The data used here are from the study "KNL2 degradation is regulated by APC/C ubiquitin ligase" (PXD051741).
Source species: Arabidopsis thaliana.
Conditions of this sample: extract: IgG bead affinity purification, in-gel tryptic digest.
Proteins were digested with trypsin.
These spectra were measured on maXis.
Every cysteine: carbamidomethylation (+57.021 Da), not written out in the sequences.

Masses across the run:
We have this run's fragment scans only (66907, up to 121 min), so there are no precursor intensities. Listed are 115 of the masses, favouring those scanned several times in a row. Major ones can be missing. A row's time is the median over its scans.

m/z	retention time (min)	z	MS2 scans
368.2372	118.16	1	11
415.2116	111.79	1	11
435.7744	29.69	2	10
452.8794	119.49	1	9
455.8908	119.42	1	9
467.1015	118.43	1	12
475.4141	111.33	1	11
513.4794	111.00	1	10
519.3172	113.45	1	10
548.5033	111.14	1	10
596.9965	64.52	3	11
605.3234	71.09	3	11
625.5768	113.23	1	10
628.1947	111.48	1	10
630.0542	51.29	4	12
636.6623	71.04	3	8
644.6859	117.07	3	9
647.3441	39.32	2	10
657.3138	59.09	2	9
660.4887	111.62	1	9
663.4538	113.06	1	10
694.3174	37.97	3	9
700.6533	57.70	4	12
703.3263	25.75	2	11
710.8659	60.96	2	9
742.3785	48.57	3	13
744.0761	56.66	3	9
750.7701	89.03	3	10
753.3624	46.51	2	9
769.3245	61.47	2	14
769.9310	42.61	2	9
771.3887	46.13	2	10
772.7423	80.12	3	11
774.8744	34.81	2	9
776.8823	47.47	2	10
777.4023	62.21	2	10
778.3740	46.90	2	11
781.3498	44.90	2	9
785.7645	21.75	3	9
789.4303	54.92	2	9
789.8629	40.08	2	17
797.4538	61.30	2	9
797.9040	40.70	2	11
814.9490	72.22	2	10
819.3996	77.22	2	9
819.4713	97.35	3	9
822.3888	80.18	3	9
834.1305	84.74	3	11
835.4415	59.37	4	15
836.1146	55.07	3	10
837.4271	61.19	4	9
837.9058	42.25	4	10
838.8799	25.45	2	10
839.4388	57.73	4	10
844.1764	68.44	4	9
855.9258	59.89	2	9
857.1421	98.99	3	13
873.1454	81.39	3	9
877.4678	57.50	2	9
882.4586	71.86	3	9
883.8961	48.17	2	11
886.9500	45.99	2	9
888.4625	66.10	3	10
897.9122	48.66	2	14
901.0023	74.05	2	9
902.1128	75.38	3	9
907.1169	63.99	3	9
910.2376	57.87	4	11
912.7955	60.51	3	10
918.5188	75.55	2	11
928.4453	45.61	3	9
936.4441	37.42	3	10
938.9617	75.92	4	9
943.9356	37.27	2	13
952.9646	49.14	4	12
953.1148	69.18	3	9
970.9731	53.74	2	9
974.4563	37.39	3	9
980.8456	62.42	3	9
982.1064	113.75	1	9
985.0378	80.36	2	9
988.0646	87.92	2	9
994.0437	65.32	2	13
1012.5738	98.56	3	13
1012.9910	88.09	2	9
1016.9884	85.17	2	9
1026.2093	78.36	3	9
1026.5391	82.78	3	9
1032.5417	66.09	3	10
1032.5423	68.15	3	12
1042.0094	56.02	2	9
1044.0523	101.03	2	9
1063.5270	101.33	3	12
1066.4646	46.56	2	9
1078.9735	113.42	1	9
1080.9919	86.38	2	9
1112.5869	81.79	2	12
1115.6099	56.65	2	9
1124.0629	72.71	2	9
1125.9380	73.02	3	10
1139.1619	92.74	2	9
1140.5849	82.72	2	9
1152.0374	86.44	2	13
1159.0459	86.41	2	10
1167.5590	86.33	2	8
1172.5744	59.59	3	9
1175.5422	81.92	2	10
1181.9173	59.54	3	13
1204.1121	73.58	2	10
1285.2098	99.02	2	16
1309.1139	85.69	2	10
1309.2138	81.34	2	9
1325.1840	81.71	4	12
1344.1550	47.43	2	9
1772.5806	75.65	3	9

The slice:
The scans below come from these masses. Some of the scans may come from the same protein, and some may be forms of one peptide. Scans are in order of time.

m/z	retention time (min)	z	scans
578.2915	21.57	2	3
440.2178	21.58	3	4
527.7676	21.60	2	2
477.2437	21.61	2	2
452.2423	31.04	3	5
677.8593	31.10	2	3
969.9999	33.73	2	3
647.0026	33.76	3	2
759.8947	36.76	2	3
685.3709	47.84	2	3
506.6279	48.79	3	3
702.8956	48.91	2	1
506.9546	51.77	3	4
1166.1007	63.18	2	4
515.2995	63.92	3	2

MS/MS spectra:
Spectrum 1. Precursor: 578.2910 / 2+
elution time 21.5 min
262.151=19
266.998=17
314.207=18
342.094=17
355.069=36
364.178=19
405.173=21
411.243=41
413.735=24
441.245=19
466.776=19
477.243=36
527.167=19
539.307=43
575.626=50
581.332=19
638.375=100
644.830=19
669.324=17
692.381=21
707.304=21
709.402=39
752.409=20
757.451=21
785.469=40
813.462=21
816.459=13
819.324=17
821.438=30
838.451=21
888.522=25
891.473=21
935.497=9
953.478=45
Top hit: TTDEAVQHVR
Chance of being right: 0.99
Other contenders: none
Labelled peaks: 411.24: y3 | 477.24: y8(2+) | 539.31: y4 | 638.38: y5 | 692.38: y6-17 | 709.40: y6 | 821.44: y7-17 | 838.45: y7 | 953.48: y8

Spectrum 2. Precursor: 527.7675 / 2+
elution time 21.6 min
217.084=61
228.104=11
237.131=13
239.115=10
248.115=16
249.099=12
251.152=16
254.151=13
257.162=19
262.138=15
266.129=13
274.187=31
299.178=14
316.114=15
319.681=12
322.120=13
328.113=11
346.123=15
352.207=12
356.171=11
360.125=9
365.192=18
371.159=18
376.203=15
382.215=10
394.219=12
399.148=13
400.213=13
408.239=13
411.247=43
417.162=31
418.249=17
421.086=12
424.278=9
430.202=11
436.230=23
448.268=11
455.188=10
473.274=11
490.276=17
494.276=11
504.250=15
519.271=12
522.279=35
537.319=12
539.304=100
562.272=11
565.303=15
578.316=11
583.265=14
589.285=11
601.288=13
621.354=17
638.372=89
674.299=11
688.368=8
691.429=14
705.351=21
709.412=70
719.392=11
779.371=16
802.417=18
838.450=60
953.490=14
Compared with scan 1, this peptide measures about 101.05 Da lighter. Recurring here: scan 1's y3, y4, y5, y6, y7 and y8.
Top hit: TDEAVQHVR
Chance of being right: 0.99
Other contenders: none
Labelled peaks: 217.08: b2 | 257.16: y2-17 | 274.19: y2 | 316.11: DEA internal | 328.11: b3-18 | 346.12: b3 | 365.19: VQH internal | 394.22: y3-17 | 399.15: b4-18 | 411.25: y3 | 417.16: b4 | 436.23: AVQH internal | 522.28: y4-17 | 539.30: y4 | 621.35: y5-17 | 638.37: y5 | 709.41: y6 | 838.45: y7 | 953.49: y8

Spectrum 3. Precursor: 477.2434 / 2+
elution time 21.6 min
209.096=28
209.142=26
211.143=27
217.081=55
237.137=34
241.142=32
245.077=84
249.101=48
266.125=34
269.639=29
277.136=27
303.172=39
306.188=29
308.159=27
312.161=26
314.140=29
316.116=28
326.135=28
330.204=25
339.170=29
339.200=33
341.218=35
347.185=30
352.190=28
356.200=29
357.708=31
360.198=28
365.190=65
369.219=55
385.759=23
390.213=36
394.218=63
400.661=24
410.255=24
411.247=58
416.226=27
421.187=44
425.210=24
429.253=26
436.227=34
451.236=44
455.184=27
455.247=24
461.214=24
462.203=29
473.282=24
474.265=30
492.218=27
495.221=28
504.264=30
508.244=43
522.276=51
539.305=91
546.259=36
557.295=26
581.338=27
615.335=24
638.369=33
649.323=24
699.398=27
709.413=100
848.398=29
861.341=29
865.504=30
Compared with scan 2, the neutral mass is about 101.05 Da lighter. Recurring here: that scan's y3, y4, y5 and y6. Shifted by that mass: that scan's b3 to 245.08 (b2 here), b4 to 316.12 (b3 here).
Top hit: DEAVQHVR
Chance of being right: 0.95
Other contenders: none
Labelled peaks: 217.08: a2 | 245.08: b2 | 316.12: b3 | 394.22: y3-17 | 411.25: y3 | 522.28: y4-17 | 539.31: y4 | 638.37: y5 | 709.41: y6

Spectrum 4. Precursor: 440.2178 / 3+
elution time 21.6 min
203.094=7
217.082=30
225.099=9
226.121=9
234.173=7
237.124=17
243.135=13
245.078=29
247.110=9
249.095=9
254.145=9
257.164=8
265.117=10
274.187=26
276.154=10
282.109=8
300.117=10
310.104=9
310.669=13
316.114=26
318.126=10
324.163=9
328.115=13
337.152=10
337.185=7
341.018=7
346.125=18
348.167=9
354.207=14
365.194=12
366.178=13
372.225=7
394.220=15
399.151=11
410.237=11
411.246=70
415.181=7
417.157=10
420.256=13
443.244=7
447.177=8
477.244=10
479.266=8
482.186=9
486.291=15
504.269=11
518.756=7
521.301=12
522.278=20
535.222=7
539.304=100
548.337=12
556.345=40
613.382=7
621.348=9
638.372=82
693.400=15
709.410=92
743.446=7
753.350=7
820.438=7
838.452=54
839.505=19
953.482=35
Compared with scan 1, this peptide measures about 163.06 Da heavier. Recurring here: that scan's y3, y4, y5, y6, y7, y8 and y8(2+).
Top hit: YTTDEAVQHVR
Chance of being right: 0.99
Other contenders: none
Labelled peaks: 217.08: TD internal | 237.12: a2 | 245.08: DE internal | 247.11: b2-18 | 265.12: b2 | 274.19: y2 | 316.11: DEA internal | 328.12: TDE-18 internal | 346.13: TDE internal | 365.19: VQH internal | 394.22: y3-17 | 411.25: y3 | 415.18: DEAV internal | 477.24: y8(2+) | 518.76: y9-18(2+) | 522.28: y4-17 | 539.30: y4 | 621.35: y5-17 | 638.37: y5 | 709.41: y6 | 820.44: y7-18 | 838.45: y7 | 953.48: y8

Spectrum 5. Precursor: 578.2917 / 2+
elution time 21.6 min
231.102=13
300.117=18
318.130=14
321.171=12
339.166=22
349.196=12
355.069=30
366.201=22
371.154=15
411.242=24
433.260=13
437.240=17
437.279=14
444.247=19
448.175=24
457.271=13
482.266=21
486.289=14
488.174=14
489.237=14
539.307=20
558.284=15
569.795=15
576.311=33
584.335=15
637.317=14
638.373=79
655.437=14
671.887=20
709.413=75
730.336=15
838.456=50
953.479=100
The same precursor as scan 1 and at about the same time. Recurring here: that scan's y3, y4, y5, y6, y7 and y8.
Top hit: TTDEAVQHVR
Chance of being right: 0.99
Other contenders: none
Labelled peaks: 300.12: b3-18 | 318.13: b3 | 411.24: y3 | 539.31: y4 | 638.37: y5 | 709.41: y6 | 838.46: y7 | 953.48: y8

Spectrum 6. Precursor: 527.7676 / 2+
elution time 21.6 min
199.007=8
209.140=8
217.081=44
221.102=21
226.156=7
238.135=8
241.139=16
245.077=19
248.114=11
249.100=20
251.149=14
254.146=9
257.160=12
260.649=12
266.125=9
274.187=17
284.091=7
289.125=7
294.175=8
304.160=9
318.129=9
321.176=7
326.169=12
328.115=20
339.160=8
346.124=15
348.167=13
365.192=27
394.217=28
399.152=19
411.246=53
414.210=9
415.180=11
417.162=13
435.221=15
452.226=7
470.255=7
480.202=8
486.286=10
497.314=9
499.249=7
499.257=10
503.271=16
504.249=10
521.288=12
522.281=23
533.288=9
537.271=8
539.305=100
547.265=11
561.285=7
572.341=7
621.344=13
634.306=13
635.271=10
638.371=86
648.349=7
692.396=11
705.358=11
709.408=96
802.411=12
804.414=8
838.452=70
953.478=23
Same precursor as scan 2 and at about the same time. Shared peaks include that scan's b4, y2, y3, y4, y5, y6, y7 and y8.
Top hit: TDEAVQHVR
Chance of being right: 0.99
Other contenders: none
Labelled peaks: 217.08: b2 | 245.08: DE internal | 257.16: y2-17 | 266.13: QH internal | 274.19: y2 | 318.13: a3 | 328.12: b3-18 | 346.12: b3 | 365.19: VQH internal | 394.22: y3-17 | 399.15: b4-18 | 411.25: y3 | 415.18: DEAV internal | 417.16: b4 | 522.28: y4-17 | 539.31: y4 | 621.34: y5-17 | 638.37: y5 | 709.41: y6 | 838.45: y7 | 953.48: y8

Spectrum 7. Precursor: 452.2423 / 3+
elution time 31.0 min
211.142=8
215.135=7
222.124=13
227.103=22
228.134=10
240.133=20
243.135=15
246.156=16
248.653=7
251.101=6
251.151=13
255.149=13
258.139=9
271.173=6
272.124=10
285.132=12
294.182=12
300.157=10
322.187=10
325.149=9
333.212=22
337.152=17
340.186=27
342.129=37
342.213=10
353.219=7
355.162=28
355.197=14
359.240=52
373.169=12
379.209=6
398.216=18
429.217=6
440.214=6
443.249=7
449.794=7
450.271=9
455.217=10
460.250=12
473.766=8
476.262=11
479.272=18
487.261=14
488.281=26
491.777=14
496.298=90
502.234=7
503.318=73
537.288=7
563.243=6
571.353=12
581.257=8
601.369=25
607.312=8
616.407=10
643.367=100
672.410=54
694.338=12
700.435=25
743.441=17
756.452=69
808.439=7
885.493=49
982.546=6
Top hit: EKDPELFHLAR
Chance of being right: 0.99
Other contenders: none
Labelled peaks: 227.10: b4-17(2+) | 240.13: b2-18 | 243.14: EL internal | 246.16: y2 | 248.65: y4(2+) | 251.15: HL internal | 285.13: FH internal | 322.19: y5(2+) | 340.19: PEL internal | 342.13: DPE internal | 342.21: y3-17 | 355.16: b3-18 | 359.24: y3 | 373.17: b3 | 398.22: LFH internal | 443.25: y7(2+) | 479.27: y4-17 | 491.78: y8(2+) | 496.30: y4 | 581.26: b5-18 | 643.37: y5 | 694.34: b6-18 | 756.45: y6 | 885.49: y7 | 982.55: y8

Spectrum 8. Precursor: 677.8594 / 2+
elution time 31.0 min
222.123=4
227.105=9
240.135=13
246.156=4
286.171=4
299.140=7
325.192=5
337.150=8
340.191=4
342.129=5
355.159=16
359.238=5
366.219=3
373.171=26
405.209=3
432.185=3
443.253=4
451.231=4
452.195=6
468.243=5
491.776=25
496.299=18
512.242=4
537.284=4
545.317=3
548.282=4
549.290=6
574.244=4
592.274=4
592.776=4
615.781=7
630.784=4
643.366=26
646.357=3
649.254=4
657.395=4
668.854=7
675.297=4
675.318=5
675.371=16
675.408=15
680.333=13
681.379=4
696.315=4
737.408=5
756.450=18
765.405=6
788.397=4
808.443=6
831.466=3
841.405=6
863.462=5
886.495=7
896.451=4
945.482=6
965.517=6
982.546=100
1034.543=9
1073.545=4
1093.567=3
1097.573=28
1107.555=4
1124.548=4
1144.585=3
Same neutral mass as scan 7, at another charge and at about the same time. The peaks in common include scan 7's y2, y3, y4, y5, y6, y7(2+), y8 and y8(2+).
Top hit: EKDPELFHLAR
Chance of being right: 0.99
Other contenders: none
Labelled peaks: 240.14: b2-18 | 246.16: y2 | 342.13: DPE internal | 355.16: b3-18 | 359.24: y3 | 373.17: b3 | 443.25: y7(2+) | 491.78: y8(2+) | 496.30: y4 | 549.29: y9(2+) | 643.37: y5 | 668.85: precursor-18(2+) | 756.45: y6 | 841.41: b7-18 | 965.52: y8-17 | 982.55: y8 | 1097.57: y9

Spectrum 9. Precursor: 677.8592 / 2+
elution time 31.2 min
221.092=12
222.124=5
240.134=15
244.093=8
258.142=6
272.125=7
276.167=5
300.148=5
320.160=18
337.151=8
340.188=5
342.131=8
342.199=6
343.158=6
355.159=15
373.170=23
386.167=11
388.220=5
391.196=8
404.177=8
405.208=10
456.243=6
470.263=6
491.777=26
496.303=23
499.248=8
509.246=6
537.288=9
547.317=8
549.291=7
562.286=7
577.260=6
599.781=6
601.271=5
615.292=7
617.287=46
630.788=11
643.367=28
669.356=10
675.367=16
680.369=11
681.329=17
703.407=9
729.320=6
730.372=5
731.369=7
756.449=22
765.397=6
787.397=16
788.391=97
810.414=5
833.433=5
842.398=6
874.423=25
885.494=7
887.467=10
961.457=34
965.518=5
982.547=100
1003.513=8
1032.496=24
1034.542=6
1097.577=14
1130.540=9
Same precursor as scan 8 and at about the same time. The peaks in common include that scan's b3, y4, y5, y6, y8, y8(2+), y9 and y9(2+).
Top hit: EKDPELFHLAR
Chance of being right: 0.99
Other contenders: none
Labelled peaks: 240.13: b2-18 | 258.14: b2 | 340.19: PEL internal | 342.13: DPE internal | 355.16: b3-18 | 373.17: b3 | 491.78: y8(2+) | 496.30: y4 | 549.29: y9(2+) | 643.37: y5 | 756.45: y6 | 842.40: b7-17 | 885.49: y7 | 965.52: y8-17 | 982.55: y8 | 1097.58: y9
Probably co-isolated: GYVASSGLPDETR/2 at m/z 676.33, with 221.09: b2 | 276.17: y2 | 320.16: b3 | 391.20: b4 | 405.21: y3 | 617.29: y5 | 730.37: y6 | 787.40: y7 | 874.42: y8 | 961.46: y9 | 1032.50: y10

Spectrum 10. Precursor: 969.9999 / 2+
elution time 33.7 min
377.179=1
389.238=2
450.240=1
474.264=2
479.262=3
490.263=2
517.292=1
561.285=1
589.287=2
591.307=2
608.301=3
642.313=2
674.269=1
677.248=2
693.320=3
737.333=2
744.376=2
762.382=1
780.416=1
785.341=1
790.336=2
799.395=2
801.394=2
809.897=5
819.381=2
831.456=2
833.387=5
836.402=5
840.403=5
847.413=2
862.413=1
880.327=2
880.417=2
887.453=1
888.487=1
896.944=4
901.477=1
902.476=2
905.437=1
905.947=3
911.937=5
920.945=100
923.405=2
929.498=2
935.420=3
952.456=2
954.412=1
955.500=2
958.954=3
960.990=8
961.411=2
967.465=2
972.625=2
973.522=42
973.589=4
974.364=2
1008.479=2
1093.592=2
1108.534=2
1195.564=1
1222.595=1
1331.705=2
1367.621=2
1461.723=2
Top hit: HELVEHTYVSNLQEIK
Chance of being right: 0.90
Other contenders: none
Labelled peaks: 389.24: y3 | 479.26: b4 | 517.29: y4 | 589.29: b10-18(2+) | 608.30: b5 | 780.42: y13(2+) | 831.46: y7 | 840.40: b14(2+) | 896.94: b15(2+) | 901.48: y15(2+) | 960.99: precursor-18(2+) | 1093.59: y9 | 1108.53: b9 | 1195.56: b10 | 1331.71: y11

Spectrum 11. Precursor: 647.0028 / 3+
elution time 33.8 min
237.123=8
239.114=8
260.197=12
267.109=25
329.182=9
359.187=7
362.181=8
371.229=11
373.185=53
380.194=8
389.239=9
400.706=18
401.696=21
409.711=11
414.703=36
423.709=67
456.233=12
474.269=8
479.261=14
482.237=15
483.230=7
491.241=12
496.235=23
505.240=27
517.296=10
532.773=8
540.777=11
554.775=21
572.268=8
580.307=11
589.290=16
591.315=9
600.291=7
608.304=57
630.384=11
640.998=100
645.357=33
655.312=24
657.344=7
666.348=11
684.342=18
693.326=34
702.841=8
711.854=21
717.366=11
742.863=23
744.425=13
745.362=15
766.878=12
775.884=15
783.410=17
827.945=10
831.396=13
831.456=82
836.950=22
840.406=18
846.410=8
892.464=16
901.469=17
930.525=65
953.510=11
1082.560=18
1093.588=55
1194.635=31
The same neutral mass as scan 10, in a different charge state and at about the same time. The peaks in common include scan 10's b4, b5, b14(2+), y3, y4, y7, y9 and y15(2+).
Top hit: HELVEHTYVSNLQEIK
Chance of being right: 0.99
Other contenders: none
Labelled peaks: 239.11: a2 | 260.20: y2 | 267.11: b2 | 362.18: b3-18 | 371.23: y3-18 | 373.19: b6(2+) | 380.19: b3 | 389.24: y3 | 414.70: b7-18(2+) | 423.71: b7(2+) | 479.26: b4 | 496.24: b8-18(2+) | 505.24: b8(2+) | 517.30: y4 | 554.78: b9(2+) | 580.31: a5 | 589.29: b10-18(2+) | 608.30: b5 | 630.38: y5 | 641.00: precursor-18(3+) | 655.31: b11(2+) | 657.34: y11-18(2+) | 666.35: y11(2+) | 711.85: b12(2+) | 717.37: a6 | 744.43: y6 | 745.36: b6 | 766.88: b13-18(2+) | 775.88: b13(2+) | 827.95: y14-18(2+) | 831.40: b14-18(2+) | 831.46: y7 | 836.95: y14(2+) | 840.41: b14(2+) | 846.41: b7 | 892.46: y15-18(2+) | 901.47: y15(2+) | 930.53: y8 | 1093.59: y9 | 1194.64: y10
Probably co-isolated: LVEGLVLDHGSR/2 at m/z 647.86, with 456.23: y4 | 684.34: y6 | 783.41: y7 | 953.51: y9 | 1082.56: y10

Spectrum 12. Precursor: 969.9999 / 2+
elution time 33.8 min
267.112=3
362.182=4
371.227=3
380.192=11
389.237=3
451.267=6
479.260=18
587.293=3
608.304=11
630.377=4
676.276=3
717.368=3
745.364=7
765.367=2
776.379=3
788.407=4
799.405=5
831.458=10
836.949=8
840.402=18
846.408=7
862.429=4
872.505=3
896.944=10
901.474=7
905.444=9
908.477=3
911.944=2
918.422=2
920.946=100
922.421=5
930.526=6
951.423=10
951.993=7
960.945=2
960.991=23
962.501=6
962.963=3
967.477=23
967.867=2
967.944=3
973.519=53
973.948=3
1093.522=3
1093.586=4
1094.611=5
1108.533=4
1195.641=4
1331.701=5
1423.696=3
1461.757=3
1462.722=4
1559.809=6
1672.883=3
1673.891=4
Same precursor as scan 10 and at about the same time. The peaks in common include that scan's b9, b14(2+), b15(2+), y3, y7, y9, y11 and y15(2+).
Top hit: HELVEHTYVSNLQEIK
Chance of being right: 0.99
Other contenders: none
Labelled peaks: 267.11: b2 | 362.18: b3-18 | 371.23: y3-18 | 380.19: b3 | 389.24: y3 | 451.27: a4 | 479.26: b4 | 608.30: b5 | 630.38: y5 | 717.37: a6 | 745.36: b6 | 831.46: y7 | 836.95: y14(2+) | 840.40: b14(2+) | 846.41: b7 | 896.94: b15(2+) | 901.47: y15(2+) | 930.53: y8 | 960.99: precursor-18(2+) | 1093.59: y9 | 1108.53: b9 | 1331.70: y11 | 1559.81: y13 | 1672.88: y14 | 1673.89: y14+i

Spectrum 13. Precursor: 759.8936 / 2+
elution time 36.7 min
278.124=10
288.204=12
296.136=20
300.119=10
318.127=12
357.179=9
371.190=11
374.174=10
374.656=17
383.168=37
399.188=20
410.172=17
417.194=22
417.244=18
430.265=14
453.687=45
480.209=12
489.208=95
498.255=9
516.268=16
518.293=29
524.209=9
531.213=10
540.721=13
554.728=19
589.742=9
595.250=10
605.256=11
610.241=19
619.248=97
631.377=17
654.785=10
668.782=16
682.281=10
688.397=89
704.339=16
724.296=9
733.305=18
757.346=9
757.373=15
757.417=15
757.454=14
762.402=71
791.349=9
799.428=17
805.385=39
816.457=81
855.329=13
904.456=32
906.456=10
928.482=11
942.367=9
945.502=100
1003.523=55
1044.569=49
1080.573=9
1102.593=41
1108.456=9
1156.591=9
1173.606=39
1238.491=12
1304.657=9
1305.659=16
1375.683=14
Top hit: TDTVVVVTCNPVSK
Chance of being right: 0.99
Other contenders: none
Labelled peaks: 300.12: b3-18 | 318.13: b3 | 399.19: b4-18 | 417.19: b4 | 430.27: y4 | 498.26: b5-18 | 516.27: b5 | 704.34: y6 | 805.39: y7 | 904.46: y8 | 1003.52: y9 | 1102.59: y10

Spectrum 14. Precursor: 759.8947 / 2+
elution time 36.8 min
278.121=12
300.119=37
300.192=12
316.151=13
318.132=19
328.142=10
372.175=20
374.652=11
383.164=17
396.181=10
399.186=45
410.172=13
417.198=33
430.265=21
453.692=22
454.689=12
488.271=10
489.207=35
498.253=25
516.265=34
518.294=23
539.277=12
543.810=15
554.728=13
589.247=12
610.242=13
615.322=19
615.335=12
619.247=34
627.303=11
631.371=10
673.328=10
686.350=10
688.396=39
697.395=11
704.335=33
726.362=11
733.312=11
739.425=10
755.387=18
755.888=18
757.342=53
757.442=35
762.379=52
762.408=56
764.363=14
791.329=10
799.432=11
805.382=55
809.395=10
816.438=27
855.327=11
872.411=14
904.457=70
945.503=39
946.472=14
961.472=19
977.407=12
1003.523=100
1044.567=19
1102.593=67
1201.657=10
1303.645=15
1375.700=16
Same precursor as scan 13 and at about the same time. Shared peaks include that scan's b4, b5, y4, y6, y7, y8, y9 and y10.
Top hit: TDTVVVVTCNPVSK
Chance of being right: 0.99
Other contenders: none
Labelled peaks: 300.12: b3-18 | 300.19: TVV internal | 316.15: DTV internal | 318.13: b3 | 399.19: b4-18 | 417.20: b4 | 430.27: y4 | 488.27: a5 | 498.25: b5-18 | 516.27: b5 | 615.34: b6 | 704.34: y6 | 805.38: y7 | 904.46: y8 | 1003.52: y9 | 1102.59: y10 | 1201.66: y11

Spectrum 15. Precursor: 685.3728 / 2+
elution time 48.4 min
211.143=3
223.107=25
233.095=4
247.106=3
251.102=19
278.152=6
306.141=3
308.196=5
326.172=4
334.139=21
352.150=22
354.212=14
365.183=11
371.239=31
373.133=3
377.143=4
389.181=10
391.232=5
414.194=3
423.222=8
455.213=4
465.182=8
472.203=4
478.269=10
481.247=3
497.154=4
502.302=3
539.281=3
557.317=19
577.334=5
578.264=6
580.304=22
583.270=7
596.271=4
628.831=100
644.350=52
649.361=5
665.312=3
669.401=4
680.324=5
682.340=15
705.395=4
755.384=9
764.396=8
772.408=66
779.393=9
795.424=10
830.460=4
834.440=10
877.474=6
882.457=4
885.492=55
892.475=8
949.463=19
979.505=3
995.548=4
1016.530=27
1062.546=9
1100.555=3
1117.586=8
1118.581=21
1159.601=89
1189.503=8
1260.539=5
Top hit: LPPIDEQVISMK
Chance of being right: 0.99
Other contenders: none
Labelled peaks: 211.14: b2 | 278.15: y2 | 308.20: b3 | 326.17: PID internal | 365.18: y3 | 373.13: DEQ internal | 423.22: PPID internal | 455.21: PIDE internal | 472.20: DEQV internal | 478.27: y4 | 577.33: y5 | 580.30: y10(2+) | 583.27: PIDEQ internal | 628.83: y11(2+) | 680.32: PPIDEQ internal | 682.34: PIDEQV internal | 705.40: y6 | 834.44: y7 | 892.48: b8 | 949.46: y8 | 1062.55: y9 | 1159.60: y10
Probably co-isolated: SYTMLQSWPVR/2 at m/z 684.34, with 251.10: b2 | 352.15: b3 | 371.24: y3 | 557.32: y4 | 596.27: b5 | 644.35: y5 | 772.41: y6 | 885.49: y7 | 1016.53: y8 | 1117.59: y9

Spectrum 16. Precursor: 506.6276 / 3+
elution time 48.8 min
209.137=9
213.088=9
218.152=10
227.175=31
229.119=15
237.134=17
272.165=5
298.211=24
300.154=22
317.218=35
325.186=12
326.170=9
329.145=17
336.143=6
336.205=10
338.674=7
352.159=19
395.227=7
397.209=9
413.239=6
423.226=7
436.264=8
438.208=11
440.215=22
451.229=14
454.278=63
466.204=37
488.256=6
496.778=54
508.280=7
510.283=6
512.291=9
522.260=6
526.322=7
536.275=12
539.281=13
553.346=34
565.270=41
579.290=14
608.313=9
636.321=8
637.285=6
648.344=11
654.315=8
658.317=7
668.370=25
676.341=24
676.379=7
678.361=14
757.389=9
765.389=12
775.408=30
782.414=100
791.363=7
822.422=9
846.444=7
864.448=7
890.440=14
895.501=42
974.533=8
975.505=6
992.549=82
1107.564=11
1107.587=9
Top hit: LLALDPLNDVHVAK
Chance of being right: 0.99
Other contenders: none
Labelled peaks: 209.14: VH-28 internal | 213.09: DP internal | 218.15: y2 | 227.18: b2 | 229.12: LD internal | 237.13: VH internal | 298.21: b3 | 300.15: ALD internal | 317.22: y3 | 325.19: PLN internal | 326.17: LDP internal | 329.15: NDV internal | 336.21: VHV internal | 352.16: DVH internal | 397.21: ALDP internal | 413.24: LALD internal | 436.26: y4-18 | 440.22: DPLN internal | 451.23: DVHV internal | 454.28: y4 | 466.20: NDVH internal | 496.78: y9(2+) | 526.32: b5 | 539.28: PLNDV internal | 553.35: y5 | 668.37: y6 | 676.34: PLNDVH internal | 765.39: y7-17 | 782.41: y7 | 895.50: y8 | 974.53: y9-18 | 992.55: y9 | 1107.59: y10

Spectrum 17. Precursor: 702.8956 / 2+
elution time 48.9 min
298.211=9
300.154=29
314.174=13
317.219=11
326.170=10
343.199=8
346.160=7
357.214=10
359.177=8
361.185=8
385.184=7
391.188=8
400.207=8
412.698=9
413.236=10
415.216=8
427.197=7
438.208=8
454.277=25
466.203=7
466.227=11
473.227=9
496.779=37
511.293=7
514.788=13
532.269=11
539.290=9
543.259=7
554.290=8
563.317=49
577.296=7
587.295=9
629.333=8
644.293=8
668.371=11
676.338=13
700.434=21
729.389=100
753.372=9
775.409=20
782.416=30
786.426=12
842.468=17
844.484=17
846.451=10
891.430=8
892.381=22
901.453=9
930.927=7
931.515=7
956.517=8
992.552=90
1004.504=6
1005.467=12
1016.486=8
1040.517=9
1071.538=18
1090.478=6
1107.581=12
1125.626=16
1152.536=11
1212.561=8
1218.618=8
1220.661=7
Compared with scan 16, this peptide measures about 113.08 Da lighter. Recurring here: scan 16's y3, y4, y6, y7, y9, y9(2+) and y10. Shifted by that mass: scan 16's b5 to 413.24 (b4 here).
Top hit: LALDPLNDVHVAK
Chance of being right: 0.99
Other contenders: none
Labelled peaks: 298.21: b3 | 300.15: ALD internal | 317.22: y3 | 326.17: LDP internal | 413.24: b4 | 454.28: y4 | 466.20: NDVH internal | 496.78: y9(2+) | 554.29: y10(2+) | 668.37: y6 | 676.34: PLNDVH internal | 782.42: y7 | 992.55: y9 | 1071.54: b10-17 | 1107.58: y10 | 1220.66: y11

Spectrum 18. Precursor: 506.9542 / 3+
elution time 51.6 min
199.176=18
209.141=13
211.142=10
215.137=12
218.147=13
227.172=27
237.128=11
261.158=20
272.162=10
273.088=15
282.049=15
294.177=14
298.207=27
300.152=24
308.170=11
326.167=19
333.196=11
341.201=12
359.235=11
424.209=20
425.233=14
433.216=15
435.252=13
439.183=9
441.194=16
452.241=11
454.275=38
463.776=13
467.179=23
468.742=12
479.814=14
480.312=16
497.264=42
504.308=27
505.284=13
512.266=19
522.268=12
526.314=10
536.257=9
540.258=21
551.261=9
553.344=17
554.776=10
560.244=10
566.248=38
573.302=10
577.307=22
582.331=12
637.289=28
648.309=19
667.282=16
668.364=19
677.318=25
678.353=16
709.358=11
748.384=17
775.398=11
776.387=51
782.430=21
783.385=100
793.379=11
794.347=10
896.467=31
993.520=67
Against scan 16, the neutral mass is about 0.98 Da heavier. Shared peaks include scan 16's b2, b3, b5, y2, y4 and y6. Shifted by that mass, divided by the ion's charge: that scan's y7 to 783.39, y8 to 896.47, y9 to 993.52, y9(2+) to 497.26.
Top hit: LLALDPLN[Deamidated]DVHVAK
Chance of being right: 0.99
Other contenders: none
Labelled peaks: 199.18: a2 | 218.15: y2 | 227.17: b2 | 298.21: b3 | 300.15: ALD internal | 326.17: LDP internal | 441.19: DPLN[Deamidated] internal | 454.28: y4 | 467.18: N[Deamidated]DVH internal | 497.26: y9(2+) | 526.31: b5 | 540.26: PLN[Deamidated]DV internal | 554.78: y10(2+) | 668.36: y6 | 677.32: PLN[Deamidated]DVH internal | 678.35: b13-17(2+) | 783.39: y7 | 896.47: y8 | 993.52: y9

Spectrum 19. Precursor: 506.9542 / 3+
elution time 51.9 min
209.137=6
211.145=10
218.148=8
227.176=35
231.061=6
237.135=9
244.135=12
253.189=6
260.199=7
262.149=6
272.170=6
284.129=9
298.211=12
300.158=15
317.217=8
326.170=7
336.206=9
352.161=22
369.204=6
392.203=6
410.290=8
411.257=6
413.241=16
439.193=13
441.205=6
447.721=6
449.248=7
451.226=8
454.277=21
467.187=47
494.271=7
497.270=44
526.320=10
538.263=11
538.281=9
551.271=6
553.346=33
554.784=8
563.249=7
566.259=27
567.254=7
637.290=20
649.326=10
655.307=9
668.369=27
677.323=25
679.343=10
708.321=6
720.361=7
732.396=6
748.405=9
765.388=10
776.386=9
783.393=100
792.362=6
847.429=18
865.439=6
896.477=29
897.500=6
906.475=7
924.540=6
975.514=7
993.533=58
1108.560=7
Same precursor as scan 18 and at about the same time. The peaks in common include that scan's y2, y4, y6, y7, y8, y9, y9(2+) and y10(2+).
Top hit: LLALDPLN[Deamidated]DVHVAK
Chance of being right: 0.99
Other contenders: none
Labelled peaks: 209.14: VH-28 internal | 211.15: PL internal | 218.15: y2 | 227.18: b2 | 231.06: N[Deamidated]D internal | 237.14: VH internal | 298.21: b3 | 317.22: y3 | 326.17: LDP internal | 352.16: DVH internal | 392.20: y7(2+) | 413.24: LALD internal | 451.23: DVHV internal | 454.28: y4 | 467.19: N[Deamidated]DVH internal | 497.27: y9(2+) | 526.32: b5 | 553.35: y5 | 554.78: y10(2+) | 668.37: y6 | 677.32: PLN[Deamidated]DVH internal | 765.39: y7-18 | 783.39: y7 | 896.48: y8 | 975.51: y9-18 | 993.53: y9 | 1108.56: y10

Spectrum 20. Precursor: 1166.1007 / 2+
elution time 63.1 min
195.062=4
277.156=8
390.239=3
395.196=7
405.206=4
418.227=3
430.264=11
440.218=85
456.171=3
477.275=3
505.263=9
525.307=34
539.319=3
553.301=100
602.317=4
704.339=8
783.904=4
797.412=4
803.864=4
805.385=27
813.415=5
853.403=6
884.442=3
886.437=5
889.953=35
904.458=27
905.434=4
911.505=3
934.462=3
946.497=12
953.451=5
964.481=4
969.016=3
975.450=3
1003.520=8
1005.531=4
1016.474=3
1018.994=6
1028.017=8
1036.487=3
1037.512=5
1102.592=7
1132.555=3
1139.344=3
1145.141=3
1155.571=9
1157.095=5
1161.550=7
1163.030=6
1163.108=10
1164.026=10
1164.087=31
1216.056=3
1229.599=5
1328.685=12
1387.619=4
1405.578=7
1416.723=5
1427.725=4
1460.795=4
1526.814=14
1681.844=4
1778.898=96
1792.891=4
Compared with scan 14, this peptide measures about 812.41 Da heavier. Recurring here: scan 14's y4, y6, y7, y8, y9 and y10. Shifted by that mass: scan 14's b4 to 1229.60 (b10 here), b5 to 1328.69 (b11 here), b6 to 1427.73 (b12 here).
Top hit: YLYIPYTDTVVVVTCNPVSK
Chance of being right: 0.99
Other contenders: none
Labelled peaks: 277.16: b2 | 390.24: LYI internal | 430.26: y4 | 440.22: b3 | 525.31: a4 | 553.30: b4 | 704.34: y6 | 805.39: y7 | 813.42: b6 | 886.44: y8-18 | 889.95: y16(2+) | 904.46: y8 | 946.50: y17(2+) | 1003.52: y9 | 1028.02: y18(2+) | 1102.59: y10 | 1157.10: precursor-18(2+) | 1229.60: b10 | 1328.69: b11 | 1427.73: b12 | 1526.81: b13 | 1681.84: y15 | 1778.90: y16

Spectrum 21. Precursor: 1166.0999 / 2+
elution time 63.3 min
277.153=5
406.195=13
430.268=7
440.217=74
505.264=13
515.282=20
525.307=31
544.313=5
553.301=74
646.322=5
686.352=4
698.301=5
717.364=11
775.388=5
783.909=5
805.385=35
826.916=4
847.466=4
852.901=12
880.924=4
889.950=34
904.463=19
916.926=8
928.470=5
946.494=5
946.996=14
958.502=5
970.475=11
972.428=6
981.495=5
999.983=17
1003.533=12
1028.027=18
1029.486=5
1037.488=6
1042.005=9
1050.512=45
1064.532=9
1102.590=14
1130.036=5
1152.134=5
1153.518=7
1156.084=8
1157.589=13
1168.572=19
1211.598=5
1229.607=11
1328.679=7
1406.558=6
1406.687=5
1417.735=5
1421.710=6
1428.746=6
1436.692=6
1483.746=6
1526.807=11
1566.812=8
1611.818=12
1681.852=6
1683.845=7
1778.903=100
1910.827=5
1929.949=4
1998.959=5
Same precursor as scan 20 and at about the same time. Shared peaks include scan 20's y8, y9, y10, y15, y16, y16(2+), y17(2+) and y18(2+).
Top hit: YLYIPYTDTVVVVTCNPVSK
Chance of being right: 0.99
Other contenders: none
Labelled peaks: 277.15: b2 | 430.27: y4 | 440.22: b3 | 525.31: a4 | 544.31: y5 | 553.30: b4 | 805.39: y7 | 889.95: y16(2+) | 904.46: y8 | 946.49: y17(2+) | 1003.53: y9 | 1028.03: y18(2+) | 1029.49: b8 | 1102.59: y10 | 1157.59: precursor-17(2+) | 1211.60: b10-18 | 1229.61: b10 | 1328.68: b11 | 1417.74: y13 | 1526.81: b13 | 1681.85: y15 | 1778.90: y16 | 1998.96: b17

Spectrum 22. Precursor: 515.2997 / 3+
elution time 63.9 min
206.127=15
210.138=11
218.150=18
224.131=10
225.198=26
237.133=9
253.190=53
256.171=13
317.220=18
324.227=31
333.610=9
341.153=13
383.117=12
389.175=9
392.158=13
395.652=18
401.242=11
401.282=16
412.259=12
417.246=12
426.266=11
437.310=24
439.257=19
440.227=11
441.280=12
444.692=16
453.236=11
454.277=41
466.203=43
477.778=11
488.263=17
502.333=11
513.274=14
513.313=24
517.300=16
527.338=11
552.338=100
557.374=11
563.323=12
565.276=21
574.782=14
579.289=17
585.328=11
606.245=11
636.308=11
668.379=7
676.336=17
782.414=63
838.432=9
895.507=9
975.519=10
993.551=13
Compared with scan 16, the neutral mass is about 26.02 Da heavier. Recurring here: scan 16's y2, y3, y4, y6, y7 and y8. Shifted by that mass: scan 16's b2 to 253.19, b3 to 324.23, b5 to 552.34.
Top hit: [Delta:H(2)C(2)]-LLALDPLNDVHVAK
Chance of being right: 0.85
Other contenders: something else (0.15)
Labelled peaks: 218.15: y2 | 225.20: a2 | 237.13: VH internal | 253.19: b2 | 317.22: y3 | 324.23: b3 | 437.31: b4 | 439.26: LDPL internal | 454.28: y4 | 466.20: NDVH internal | 488.26: y9-17(2+) | 552.34: b5 | 668.38: y6 | 676.34: PLNDVH internal | 782.41: y7 | 895.51: y8 | 975.52: y9-17

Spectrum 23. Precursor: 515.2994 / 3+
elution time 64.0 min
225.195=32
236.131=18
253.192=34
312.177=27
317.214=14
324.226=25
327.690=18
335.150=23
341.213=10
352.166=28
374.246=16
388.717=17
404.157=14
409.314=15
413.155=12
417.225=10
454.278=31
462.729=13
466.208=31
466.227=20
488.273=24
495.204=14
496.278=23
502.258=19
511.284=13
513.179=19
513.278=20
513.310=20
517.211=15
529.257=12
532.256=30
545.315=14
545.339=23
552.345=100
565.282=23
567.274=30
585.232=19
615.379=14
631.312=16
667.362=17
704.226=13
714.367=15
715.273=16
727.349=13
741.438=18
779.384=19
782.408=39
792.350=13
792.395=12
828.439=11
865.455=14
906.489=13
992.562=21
Top hit: [Delta:H(2)C(2)]-LLALDPLNDVHVAK
Chance of being right: 0.40
Other contenders: something else (0.60)
Labelled peaks: 225.20: a2 | 253.19: b2 | 317.21: y3 | 324.23: b3 | 454.28: y4 | 466.21: NDVH internal | 488.27: y9-17(2+) | 552.35: b5 | 782.41: y7 | 992.56: y9

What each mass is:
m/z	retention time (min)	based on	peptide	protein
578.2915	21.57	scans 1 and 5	TTDEAVQHVR	GLDH
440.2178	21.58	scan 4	YTTDEAVQHVR	GLDH
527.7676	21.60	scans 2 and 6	TDEAVQHVR	GLDH
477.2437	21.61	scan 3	DEAVQHVR	GLDH
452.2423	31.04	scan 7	EKDPELFHLAR	GLDH
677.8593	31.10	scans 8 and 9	EKDPELFHLAR	GLDH
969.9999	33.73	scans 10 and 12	HELVEHTYVSNLQEIK	GLDH
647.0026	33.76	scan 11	HELVEHTYVSNLQEIK	GLDH
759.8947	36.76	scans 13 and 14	TDTVVVVTCNPVSK	GLDH
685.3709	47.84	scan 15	LPPIDEQVISMK	GLDH
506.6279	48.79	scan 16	LLALDPLNDVHVAK	GLDH
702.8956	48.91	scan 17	LALDPLNDVHVAK	GLDH
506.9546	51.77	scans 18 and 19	LLALDPLN[Deamidated]DVHVAK	GLDH
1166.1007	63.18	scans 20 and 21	YLYIPYTDTVVVVTCNPVSK	GLDH
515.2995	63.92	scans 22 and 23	[Delta:H(2)C(2)]-LLALDPLNDVHVAK	GLDH

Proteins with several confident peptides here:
- Scans 1, 2, 3, 4, 5, 6, 7, 8, 9, 10, 11, 12, 13, 14, 15, 16, 17, 18, 19, 20, 21 and 22: 11 peptides of L-galactono-1,4-lactone dehydrogenase, mitochondrial (GLDH, Q9SU56). These scans cover residues 235-246, 260-270, 290-305, 320-339, 350-360 and 399-412 of its 610 residues. Scan 23 may belong here too.